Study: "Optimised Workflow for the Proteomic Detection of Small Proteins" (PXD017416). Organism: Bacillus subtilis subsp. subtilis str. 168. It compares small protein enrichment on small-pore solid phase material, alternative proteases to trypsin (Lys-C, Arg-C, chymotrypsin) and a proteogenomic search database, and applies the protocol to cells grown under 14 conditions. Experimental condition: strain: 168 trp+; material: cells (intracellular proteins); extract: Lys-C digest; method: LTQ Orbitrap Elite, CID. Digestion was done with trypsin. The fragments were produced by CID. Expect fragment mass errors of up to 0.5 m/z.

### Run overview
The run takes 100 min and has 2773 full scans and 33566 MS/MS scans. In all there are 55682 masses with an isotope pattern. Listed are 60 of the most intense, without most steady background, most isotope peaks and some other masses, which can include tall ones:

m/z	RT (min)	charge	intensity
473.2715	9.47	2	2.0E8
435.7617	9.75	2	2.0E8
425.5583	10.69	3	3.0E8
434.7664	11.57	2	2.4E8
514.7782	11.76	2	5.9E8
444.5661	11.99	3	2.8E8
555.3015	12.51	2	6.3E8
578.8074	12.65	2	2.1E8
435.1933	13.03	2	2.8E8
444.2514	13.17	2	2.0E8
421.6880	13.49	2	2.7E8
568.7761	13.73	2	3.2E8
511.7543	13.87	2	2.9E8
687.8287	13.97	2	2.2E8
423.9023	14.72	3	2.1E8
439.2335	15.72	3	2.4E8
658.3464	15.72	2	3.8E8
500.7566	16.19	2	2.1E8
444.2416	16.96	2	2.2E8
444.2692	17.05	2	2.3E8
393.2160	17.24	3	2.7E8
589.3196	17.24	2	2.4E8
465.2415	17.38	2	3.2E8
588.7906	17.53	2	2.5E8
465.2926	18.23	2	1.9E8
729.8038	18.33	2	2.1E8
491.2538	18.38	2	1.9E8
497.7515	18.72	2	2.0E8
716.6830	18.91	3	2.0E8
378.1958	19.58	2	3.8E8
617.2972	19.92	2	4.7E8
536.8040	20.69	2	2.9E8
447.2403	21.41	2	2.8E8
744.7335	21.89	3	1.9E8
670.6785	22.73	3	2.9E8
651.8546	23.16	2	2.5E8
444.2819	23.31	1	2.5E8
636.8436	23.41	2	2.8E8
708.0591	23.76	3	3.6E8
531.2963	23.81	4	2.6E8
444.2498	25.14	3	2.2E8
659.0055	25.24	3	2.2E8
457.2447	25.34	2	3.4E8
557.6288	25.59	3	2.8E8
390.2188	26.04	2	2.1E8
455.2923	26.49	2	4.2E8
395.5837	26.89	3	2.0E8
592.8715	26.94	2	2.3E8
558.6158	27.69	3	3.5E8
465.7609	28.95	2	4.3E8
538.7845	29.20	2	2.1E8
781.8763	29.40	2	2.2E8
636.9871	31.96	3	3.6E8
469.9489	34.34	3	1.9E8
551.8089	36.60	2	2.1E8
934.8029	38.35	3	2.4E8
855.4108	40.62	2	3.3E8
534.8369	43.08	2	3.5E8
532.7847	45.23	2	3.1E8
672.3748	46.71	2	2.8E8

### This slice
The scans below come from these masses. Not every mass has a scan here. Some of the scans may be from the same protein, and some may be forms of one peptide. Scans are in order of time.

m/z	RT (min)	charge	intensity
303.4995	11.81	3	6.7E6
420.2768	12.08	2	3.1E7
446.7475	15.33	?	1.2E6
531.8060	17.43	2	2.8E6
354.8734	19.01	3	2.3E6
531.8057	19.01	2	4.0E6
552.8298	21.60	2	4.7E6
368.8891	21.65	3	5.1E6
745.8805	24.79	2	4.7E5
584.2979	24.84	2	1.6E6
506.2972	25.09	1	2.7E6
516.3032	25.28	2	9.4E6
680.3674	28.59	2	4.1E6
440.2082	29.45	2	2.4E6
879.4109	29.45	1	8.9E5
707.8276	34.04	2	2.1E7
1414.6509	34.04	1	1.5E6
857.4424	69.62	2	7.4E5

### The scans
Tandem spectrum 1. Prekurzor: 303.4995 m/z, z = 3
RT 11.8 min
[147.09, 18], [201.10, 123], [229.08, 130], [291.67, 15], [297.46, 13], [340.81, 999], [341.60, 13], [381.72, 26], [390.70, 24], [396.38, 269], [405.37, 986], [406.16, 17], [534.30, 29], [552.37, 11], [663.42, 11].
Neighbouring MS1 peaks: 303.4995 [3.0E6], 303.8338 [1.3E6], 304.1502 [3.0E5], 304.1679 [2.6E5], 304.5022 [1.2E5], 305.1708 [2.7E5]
Peak assignments: 340.81 is y_5++ | 405.37 is y_6++ | 229.08 is b_2+ | 381.72 is b_6++ | 396.38 is y_6-H2O++ | 201.10 is a_2+
Proposed sequence: VEYRVDK
Conf.: 95%
From: Large ribosomal subunit protein uL1 (rplA, Q06797)

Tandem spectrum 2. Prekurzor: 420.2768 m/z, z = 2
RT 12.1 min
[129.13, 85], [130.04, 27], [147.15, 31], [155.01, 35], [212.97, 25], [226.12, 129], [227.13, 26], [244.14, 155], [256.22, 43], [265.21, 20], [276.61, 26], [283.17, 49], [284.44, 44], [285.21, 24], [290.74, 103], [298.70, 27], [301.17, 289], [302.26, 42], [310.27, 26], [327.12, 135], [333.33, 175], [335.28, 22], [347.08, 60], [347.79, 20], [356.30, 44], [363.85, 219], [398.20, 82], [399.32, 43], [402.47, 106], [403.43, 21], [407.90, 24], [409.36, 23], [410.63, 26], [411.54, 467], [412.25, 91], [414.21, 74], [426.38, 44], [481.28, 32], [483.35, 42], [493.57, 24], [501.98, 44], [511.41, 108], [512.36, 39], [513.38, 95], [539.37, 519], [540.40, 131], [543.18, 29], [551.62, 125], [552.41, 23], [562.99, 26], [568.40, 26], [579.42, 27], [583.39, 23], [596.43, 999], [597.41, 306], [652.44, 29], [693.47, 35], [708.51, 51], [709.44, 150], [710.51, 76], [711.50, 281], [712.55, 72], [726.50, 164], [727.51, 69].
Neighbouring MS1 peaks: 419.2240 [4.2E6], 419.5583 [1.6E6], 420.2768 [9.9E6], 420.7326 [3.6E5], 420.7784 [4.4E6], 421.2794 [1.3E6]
Peak assignments: 147.15 is y_1+ | 244.14 is y_2+ | 301.17 is y_3+ | 414.21 is y_4+ | 513.38 is y_5+ | 726.50 is y_7+ | 363.85 is y_7++ | 327.12 is b_3+ | 426.38 is b_4+ | 539.37 is b_5+ | 596.43 is b_6+ | 693.47 is b_7+ | 129.13 is y_1-H2O+ | 226.12 is y_2-H2O+ | 283.17 is y_3-H2O+ | 652.44 is y_6-NH3+ | 709.44 is y_7-NH3+ | 310.27 is b_3-NH3+ | 579.42 is b_6-NH3+ | 511.41 is a_5+ | 568.40 is a_6+ | 411.54 is prec-H2O++ | 412.25 is prec-NH3++ | 540.40 is b_5+ M+1 | 597.41 is b_6+ M+1 | 710.51 is y_7-NH3+ M+1 | 727.51 is y_7+ M+1
Proposed sequence: IGRVLGPK
Conf.: 99%
From: Large ribosomal subunit protein uL1 (rplA, Q06797)

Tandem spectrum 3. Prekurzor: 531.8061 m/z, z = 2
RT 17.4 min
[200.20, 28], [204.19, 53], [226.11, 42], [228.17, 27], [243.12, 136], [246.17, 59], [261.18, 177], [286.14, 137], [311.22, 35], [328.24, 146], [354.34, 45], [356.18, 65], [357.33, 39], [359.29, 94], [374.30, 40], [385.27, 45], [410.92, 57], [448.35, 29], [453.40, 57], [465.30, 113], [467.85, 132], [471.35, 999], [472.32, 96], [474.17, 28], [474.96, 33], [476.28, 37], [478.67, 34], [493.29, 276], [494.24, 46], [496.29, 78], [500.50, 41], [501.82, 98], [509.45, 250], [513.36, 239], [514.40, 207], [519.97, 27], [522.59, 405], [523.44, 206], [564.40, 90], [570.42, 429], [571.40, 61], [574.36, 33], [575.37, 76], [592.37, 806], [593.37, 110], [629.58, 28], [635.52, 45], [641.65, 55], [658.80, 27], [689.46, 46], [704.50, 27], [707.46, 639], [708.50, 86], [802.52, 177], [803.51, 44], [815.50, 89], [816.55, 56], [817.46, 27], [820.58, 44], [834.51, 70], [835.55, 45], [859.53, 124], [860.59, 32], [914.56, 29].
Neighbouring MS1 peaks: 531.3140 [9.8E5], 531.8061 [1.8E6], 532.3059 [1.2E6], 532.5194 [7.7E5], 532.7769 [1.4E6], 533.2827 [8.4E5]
Peak assignments: no ion series assigned
Proposed sequence: no peptide assigned

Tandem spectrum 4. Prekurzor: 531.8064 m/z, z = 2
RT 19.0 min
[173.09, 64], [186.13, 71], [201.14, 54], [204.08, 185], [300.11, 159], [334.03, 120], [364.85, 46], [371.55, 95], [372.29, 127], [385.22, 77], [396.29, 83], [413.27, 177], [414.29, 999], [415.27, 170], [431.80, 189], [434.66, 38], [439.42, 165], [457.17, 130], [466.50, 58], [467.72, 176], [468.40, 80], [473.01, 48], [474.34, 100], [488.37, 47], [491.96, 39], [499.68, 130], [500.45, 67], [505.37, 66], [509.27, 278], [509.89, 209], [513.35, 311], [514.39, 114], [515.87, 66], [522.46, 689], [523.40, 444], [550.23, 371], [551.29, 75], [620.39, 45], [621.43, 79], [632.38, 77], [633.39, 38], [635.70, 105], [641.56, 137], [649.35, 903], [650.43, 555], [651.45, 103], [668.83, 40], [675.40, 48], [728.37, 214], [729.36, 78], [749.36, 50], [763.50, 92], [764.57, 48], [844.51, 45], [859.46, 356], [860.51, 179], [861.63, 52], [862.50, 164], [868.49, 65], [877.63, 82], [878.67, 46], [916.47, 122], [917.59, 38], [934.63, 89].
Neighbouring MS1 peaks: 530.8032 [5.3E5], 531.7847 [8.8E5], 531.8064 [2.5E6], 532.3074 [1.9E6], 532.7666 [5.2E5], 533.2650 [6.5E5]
Peak assignments: 204.08 is y_2+ | 414.29 is y_4+ | 513.35 is y_5+ | 650.43 is y_6+ | 763.50 is y_7+ | 877.63 is y_8+ | 439.42 is y_8++ | 934.63 is y_9+ | 467.72 is y_9++ | 300.11 is b_3+ | 413.27 is b_4+ | 550.23 is b_5+ | 649.35 is b_6+ | 859.46 is b_8+ | 916.47 is b_9+ | 396.29 is y_4-H2O+ | 728.37 is b_7-H2O+ | 385.22 is a_4+ | 621.43 is a_6+ | 522.46 is prec-H2O++ | 415.27 is y_4+ M+1 | 514.39 is y_5+ M+1 | 551.29 is b_5+ M+1 | 651.45 is y_6+ M+1 | 764.57 is y_7+ M+1 | 878.67 is y_8+ M+1
Proposed sequence: [+57.0215]-AGNIHVPIGK
Conf.: 90%
From: Large ribosomal subunit protein uL1 (rplA, Q06797)

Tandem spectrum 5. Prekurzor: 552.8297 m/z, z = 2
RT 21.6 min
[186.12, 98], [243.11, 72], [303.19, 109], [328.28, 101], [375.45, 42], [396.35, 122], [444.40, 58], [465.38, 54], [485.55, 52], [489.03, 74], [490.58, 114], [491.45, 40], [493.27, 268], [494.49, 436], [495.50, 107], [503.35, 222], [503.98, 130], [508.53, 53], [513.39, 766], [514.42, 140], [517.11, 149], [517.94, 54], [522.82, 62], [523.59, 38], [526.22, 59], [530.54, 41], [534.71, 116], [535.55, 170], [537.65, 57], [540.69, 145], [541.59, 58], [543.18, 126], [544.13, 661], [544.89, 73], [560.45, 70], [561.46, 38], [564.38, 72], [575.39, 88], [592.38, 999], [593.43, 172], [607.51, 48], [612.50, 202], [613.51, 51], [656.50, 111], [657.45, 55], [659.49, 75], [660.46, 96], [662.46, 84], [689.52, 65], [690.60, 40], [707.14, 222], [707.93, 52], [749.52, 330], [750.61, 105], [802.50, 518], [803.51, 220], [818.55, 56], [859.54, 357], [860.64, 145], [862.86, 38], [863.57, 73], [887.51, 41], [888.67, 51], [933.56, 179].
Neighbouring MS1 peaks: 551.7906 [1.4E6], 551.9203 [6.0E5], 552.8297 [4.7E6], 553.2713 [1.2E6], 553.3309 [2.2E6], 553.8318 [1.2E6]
Peak assignments: 303.19 is y_3+ | 513.39 is y_5+ | 612.50 is y_6+ | 749.52 is y_7+ | 375.45 is y_7++ | 489.03 is y_9++ | 243.11 is b_3+ | 493.27 is b_5+ | 592.38 is b_6+ | 689.52 is b_7+ | 802.50 is b_8+ | 859.54 is b_9+ | 494.49 is b_10++ | 575.39 is b_6-NH3+ | 328.28 is a_4+ | 465.38 is a_5+ | 564.38 is a_6+ | 544.13 is prec-H2O++ | 514.42 is y_5+ M+1 | 593.43 is b_6+ M+1 | 613.51 is y_6+ M+1 | 750.61 is y_7+ M+1 | 803.51 is b_8+ M+1 | 860.64 is b_9+ M+1
Proposed sequence: AGNIHVPIGKV
Conf.: 99%
From: Large ribosomal subunit protein uL1 (rplA, Q06797)

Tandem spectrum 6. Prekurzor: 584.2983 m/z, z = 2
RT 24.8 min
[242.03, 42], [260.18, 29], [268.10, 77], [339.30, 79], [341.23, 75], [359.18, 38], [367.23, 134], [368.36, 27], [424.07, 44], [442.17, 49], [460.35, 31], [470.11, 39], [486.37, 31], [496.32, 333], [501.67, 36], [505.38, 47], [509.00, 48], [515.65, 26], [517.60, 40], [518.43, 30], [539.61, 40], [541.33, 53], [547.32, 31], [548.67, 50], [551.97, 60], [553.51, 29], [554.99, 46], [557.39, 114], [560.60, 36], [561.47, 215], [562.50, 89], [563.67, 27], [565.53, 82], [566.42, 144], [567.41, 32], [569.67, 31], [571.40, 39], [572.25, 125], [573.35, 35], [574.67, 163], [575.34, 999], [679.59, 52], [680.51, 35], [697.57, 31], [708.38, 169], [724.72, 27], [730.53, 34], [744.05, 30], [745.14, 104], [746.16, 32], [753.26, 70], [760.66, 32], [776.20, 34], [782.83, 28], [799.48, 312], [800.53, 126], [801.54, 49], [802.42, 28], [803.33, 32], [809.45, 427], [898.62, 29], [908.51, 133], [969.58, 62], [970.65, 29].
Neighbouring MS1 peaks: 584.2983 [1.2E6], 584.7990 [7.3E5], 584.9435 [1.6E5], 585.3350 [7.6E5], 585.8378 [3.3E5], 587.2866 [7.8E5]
Peak assignments: 561.47 is y_4+ | 708.38 is y_5+ | 809.45 is y_6+ | 908.51 is y_7+ | 260.18 is b_3+ | 359.18 is b_4+ | 460.35 is b_5+ | 496.32 is y_8-H2O++ | 341.23 is b_4-H2O+ | 442.17 is b_5-H2O+ | 575.34 is prec-H2O++ | 562.50 is y_4+ M+1
Proposed sequence: TGTVTFE[+57.0215]VEK
Conf.: 55%
Alternatives: TGTVTFEVE[+57.0215]K - 15%
From: Large ribosomal subunit protein uL1 (rplA, Q06797), if the peptide is right

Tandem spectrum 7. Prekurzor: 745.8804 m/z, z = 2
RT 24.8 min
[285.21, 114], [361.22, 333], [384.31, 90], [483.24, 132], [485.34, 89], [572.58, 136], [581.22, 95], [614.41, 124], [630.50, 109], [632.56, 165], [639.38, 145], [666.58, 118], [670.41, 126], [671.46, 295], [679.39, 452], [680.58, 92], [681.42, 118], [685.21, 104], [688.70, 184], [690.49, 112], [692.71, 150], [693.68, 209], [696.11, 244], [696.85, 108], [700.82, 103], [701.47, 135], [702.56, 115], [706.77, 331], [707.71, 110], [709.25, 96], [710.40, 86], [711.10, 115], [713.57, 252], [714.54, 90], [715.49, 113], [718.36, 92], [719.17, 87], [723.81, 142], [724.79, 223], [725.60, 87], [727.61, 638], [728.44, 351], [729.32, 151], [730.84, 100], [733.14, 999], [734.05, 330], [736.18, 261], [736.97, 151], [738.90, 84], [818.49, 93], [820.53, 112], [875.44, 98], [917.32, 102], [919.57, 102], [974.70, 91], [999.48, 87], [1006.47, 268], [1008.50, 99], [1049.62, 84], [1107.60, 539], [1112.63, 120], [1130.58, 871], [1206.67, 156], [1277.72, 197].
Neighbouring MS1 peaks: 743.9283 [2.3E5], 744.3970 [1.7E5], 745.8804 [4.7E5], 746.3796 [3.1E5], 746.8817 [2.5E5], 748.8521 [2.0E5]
Peak assignments: 361.22 is y_3+ | 614.41 is y_6+ | 671.46 is y_7+ | 818.49 is y_8+ | 919.57 is y_9+ | 1006.47 is y_10+ | 1107.60 is y_11+ | 1206.67 is y_12+ | 1277.72 is y_13+ | 639.38 is y_13++ | 285.21 is b_3+ | 384.31 is b_4+ | 485.34 is b_5+ | 820.53 is b_8+ | 1130.58 is b_12+ | 679.39 is b_14++ | 1112.63 is b_12-H2O+
Proposed sequence: NVAVTSTM[+15.9949]GPGVKVD
Conf.: 99%
From: Large ribosomal subunit protein uL1 (rplA, Q06797)

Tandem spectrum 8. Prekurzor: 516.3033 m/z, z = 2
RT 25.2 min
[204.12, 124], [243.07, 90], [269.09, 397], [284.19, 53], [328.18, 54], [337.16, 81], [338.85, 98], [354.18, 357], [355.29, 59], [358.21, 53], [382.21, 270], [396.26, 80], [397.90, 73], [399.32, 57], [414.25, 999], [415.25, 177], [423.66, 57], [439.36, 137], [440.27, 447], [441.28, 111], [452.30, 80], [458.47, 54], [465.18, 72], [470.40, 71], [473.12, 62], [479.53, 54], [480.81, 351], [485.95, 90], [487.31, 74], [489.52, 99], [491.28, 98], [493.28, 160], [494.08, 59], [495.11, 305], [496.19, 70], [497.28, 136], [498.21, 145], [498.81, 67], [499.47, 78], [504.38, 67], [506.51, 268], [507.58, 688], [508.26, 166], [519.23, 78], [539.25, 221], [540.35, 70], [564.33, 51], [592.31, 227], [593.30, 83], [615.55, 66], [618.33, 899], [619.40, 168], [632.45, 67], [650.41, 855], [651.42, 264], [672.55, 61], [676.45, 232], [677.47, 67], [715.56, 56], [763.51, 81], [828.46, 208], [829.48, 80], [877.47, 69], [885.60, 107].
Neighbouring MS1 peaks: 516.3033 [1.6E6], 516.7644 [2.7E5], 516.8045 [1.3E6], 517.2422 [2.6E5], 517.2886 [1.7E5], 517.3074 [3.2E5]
Relative to scan 4, this peptide measures about 31.01 Da lighter. Recurring here: that scan's y_2+, y_4+, y_6+, y_7+, y_8+ and y_8++. Moved by the same mass: that scan's b_3+ to 269.09, b_4+ to 382.21, b_5+ to 519.23, b_6+ to 618.33, b_8+ to 828.46.
Peak assignments: 204.12 is y_2+ | 414.25 is y_4+ | 650.41 is y_6+ | 763.51 is y_7+ | 877.47 is y_8+ | 439.36 is y_8++ | 269.09 is b_3+ | 382.21 is b_4+ | 519.23 is b_5+ | 618.33 is b_6+ | 828.46 is b_8+ | 885.60 is b_9+ | 396.26 is y_4-H2O+ | 354.18 is a_4+ | 491.28 is a_5+ | 507.58 is prec-H2O++ | 415.25 is y_4+ M+1 | 619.40 is b_6+ M+1 | 651.42 is y_6+ M+1 | 829.48 is b_8+ M+1
Proposed sequence: [+26.0157]-AGNIHVPIGK
Conf.: 55%
From: Large ribosomal subunit protein uL1 (rplA, Q06797), if the peptide is right

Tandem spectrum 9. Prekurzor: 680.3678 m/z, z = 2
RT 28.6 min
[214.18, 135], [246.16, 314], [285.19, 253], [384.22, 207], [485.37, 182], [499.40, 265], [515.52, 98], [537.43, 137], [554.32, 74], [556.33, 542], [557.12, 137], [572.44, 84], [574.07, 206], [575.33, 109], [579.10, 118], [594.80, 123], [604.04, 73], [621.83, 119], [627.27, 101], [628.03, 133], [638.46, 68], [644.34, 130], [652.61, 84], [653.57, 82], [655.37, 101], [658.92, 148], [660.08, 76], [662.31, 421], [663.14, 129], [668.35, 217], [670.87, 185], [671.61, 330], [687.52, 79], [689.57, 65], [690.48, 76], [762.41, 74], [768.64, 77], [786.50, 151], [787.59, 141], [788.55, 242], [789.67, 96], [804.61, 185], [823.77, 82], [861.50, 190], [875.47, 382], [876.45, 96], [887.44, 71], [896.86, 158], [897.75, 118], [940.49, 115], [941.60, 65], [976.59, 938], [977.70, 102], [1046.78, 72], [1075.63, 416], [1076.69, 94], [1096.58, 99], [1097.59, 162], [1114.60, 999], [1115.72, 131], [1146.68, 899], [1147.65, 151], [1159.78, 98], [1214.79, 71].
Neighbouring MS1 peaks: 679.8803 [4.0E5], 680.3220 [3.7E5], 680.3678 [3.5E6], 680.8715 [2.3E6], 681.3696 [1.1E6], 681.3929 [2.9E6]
Relative to scan 7, the neutral mass is about 131.03 Da lighter. The peaks in common include that scan's b_3+, b_4+ and b_5+. Shifted by that mass: scan 7's y_8+ to 687.52 (y_7+ here), y_9+ to 788.55 (y_8+ here), y_10+ to 875.47 (y_9+ here), y_11+ to 976.59 (y_10+ here), y_12+ to 1075.63 (y_11+ here).
Peak assignments: 246.16 is y_2+ | 499.40 is y_5+ | 556.33 is y_6+ | 687.52 is y_7+ | 788.55 is y_8+ | 875.47 is y_9+ | 976.59 is y_10+ | 1075.63 is y_11+ | 1146.68 is y_12+ | 574.07 is y_12++ | 214.18 is b_2+ | 285.19 is b_3+ | 384.22 is b_4+ | 485.37 is b_5+ | 572.44 is b_6+ | 861.50 is b_9+ | 1114.60 is b_12+ | 554.32 is b_6-H2O+ | 655.37 is b_7-H2O+ | 786.50 is b_8-H2O+ | 940.49 is b_10-H2O+ | 1096.58 is b_12-H2O+ | 1097.59 is b_12-NH3+ | 1214.79 is a_13+ | 671.61 is prec-H2O++ | 789.67 is y_8+ M+1 | 876.45 is y_9+ M+1 | 977.70 is y_10+ M+1 | 1076.69 is y_11+ M+1 | 1115.72 is b_12+ M+1 | 1147.65 is y_12+ M+1
Proposed sequence: NVAVTSTMGPGVKV
Conf.: 99%
From: Large ribosomal subunit protein uL1 (rplA, Q06797)

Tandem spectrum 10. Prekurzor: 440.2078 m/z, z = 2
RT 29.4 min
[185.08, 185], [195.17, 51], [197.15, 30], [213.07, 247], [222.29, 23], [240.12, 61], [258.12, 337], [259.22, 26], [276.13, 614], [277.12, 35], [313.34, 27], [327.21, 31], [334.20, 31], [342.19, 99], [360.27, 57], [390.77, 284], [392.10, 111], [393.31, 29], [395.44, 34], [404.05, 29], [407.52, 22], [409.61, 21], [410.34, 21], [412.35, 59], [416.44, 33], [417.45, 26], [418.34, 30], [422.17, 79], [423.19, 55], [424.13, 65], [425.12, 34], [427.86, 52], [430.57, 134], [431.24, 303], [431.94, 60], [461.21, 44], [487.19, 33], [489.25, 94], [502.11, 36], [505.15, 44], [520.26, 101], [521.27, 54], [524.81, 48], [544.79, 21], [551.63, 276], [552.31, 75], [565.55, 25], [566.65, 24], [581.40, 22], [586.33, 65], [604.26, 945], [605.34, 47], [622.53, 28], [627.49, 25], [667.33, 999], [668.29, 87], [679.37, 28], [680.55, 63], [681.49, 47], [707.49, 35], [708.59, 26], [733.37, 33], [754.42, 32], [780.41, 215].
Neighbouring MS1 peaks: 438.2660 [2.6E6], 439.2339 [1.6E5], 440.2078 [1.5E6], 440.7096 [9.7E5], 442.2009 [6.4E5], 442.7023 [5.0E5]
Peak assignments: 276.13 is y_2+ | 520.26 is y_4+ | 667.33 is y_5+ | 754.42 is y_6+ | 213.07 is b_2+ | 360.27 is b_3+ | 489.25 is b_4+ | 604.26 is b_5+ | 733.37 is b_6+ | 258.12 is y_2-H2O+ | 195.17 is b_2-H2O+ | 342.19 is b_3-H2O+ | 586.33 is b_5-H2O+ | 185.08 is a_2+ | 431.24 is prec-H2O++ | 605.34 is b_5+ M+1 | 668.29 is y_5+ M+1
Proposed sequence: [+26.0157]-VSFEDEK
Conf.: 90%
From: Large ribosomal subunit protein uL1 (rplA, Q06797)

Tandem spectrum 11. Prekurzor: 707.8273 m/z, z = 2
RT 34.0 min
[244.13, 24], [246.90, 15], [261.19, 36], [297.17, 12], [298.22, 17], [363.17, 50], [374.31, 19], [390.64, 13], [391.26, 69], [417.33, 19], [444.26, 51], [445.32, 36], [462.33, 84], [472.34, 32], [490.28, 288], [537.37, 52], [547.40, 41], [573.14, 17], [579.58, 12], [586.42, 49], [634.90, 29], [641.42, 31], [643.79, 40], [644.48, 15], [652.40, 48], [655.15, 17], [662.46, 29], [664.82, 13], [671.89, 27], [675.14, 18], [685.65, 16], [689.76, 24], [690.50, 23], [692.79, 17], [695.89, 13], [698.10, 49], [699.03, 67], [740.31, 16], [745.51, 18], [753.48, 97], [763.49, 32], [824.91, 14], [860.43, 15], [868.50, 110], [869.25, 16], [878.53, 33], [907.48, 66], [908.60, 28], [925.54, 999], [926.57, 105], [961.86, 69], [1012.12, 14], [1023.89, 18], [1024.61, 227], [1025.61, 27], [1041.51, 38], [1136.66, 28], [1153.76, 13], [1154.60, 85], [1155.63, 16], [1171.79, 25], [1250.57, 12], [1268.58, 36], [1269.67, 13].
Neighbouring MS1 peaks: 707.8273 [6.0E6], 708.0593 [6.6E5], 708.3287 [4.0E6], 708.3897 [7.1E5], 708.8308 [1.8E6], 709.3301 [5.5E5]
Peak assignments: 261.19 is y_2+ | 537.37 is y_4+ | 652.40 is y_5+ | 753.48 is y_6+ | 868.50 is y_7+ | 925.54 is y_8+ | 1024.61 is y_9+ | 1171.79 is y_10+ | 586.42 is y_10++ | 643.79 is y_11++ | 391.26 is b_4+ | 490.28 is b_5+ | 547.40 is b_6+ | 662.46 is b_7+ | 763.49 is b_8+ | 878.53 is b_9+ | 1041.51 is b_10+ | 1154.60 is b_11+ | 907.48 is y_8-H2O+ | 472.34 is b_5-H2O+ | 1136.66 is b_11-H2O+ | 363.17 is a_4+ | 462.33 is a_5+ | 699.03 is prec-H2O++ | 908.60 is y_8-H2O+ M+1 | 926.57 is y_8+ M+1 | 1025.61 is y_9+ M+1 | 1155.63 is b_11+ M+1
Proposed sequence: GADFVGDTDYINK
Conf.: 99%
From: Large ribosomal subunit protein uL1 (rplA, Q06797)

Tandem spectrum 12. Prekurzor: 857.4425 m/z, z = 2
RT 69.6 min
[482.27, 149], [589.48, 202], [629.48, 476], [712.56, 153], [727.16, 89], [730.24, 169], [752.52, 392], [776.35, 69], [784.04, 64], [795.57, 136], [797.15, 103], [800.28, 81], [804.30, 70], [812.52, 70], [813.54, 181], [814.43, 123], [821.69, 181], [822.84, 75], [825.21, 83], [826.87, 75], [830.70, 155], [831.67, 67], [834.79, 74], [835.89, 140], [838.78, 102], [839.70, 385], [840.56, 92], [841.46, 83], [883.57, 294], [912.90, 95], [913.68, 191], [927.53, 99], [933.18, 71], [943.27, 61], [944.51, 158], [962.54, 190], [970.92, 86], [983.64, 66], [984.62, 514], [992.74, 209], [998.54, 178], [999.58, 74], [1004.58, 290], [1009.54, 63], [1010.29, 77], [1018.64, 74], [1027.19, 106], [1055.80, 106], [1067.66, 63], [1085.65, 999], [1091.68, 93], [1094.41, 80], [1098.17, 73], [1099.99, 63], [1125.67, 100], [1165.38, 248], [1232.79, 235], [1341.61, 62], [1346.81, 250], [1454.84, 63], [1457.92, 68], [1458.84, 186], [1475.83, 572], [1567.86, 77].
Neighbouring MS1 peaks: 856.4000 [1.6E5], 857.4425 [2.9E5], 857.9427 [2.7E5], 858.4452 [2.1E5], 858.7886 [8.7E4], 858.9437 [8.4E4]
Peak assignments: 589.48 is y_5+ | 752.52 is y_6+ | 883.57 is y_7+ | 984.62 is y_8+ | 1085.65 is y_9+ | 1232.79 is y_10+ | 1346.81 is y_11+ | 1475.83 is y_12+ | 482.27 is b_4+ | 629.48 is b_5+ | 962.54 is b_8+ | 1125.67 is b_9+ | 1341.61 is b_11+ | 1454.84 is b_12+ | 1567.86 is b_13+ | 1067.66 is y_9-H2O+ | 1457.92 is y_12-H2O+ | 1458.84 is y_12-NH3+ | 712.56 is b_6-H2O+ | 813.54 is b_7-H2O+ | 944.51 is b_8-H2O+ | 814.43 is b_7-H2O+ M+1
Proposed sequence: [+26.0157]-LVENFTTMYDTILK
Conf.: 85%
From: Large ribosomal subunit protein uL1 (rplA, Q06797)

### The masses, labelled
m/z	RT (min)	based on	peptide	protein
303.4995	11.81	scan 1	VEYRVDK	rplA
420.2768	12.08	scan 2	IGRVLGPK	rplA
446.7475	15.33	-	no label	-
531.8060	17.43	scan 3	no label	-
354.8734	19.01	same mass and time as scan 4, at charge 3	[+57.0215]-AGNIHVPIGK	rplA
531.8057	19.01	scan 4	[+57.0215]-AGNIHVPIGK	rplA
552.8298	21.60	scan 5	AGNIHVPIGKV	rplA
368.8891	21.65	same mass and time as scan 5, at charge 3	AGNIHVPIGKV	rplA
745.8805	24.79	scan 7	NVAVTSTM[+15.9949]GPGVKVD	rplA
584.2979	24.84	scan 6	TGTVTFE[+57.0215]VEK (uncertain)	rplA, if the peptide is right
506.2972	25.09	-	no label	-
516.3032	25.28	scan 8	[+26.0157]-AGNIHVPIGK (uncertain)	rplA, if the peptide is right
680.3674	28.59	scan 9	NVAVTSTMGPGVKV	rplA
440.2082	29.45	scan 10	[+26.0157]-VSFEDEK	rplA
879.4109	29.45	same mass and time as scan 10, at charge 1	[+26.0157]-VSFEDEK	rplA
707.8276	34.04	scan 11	GADFVGDTDYINK	rplA
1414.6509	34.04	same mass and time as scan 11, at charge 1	GADFVGDTDYINK	rplA
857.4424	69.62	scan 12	[+26.0157]-LVENFTTMYDTILK	rplA

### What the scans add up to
- Scans 1, 2, 4, 5, 7, 9, 10, 11 and 12: 9 peptides of Large ribosomal subunit protein uL1 (rplA, Q06797). These scans cover residues 91-103, 127-134, 161-198 and 211-225 of its 232 residues. Scans 6 and 8 may belong here too.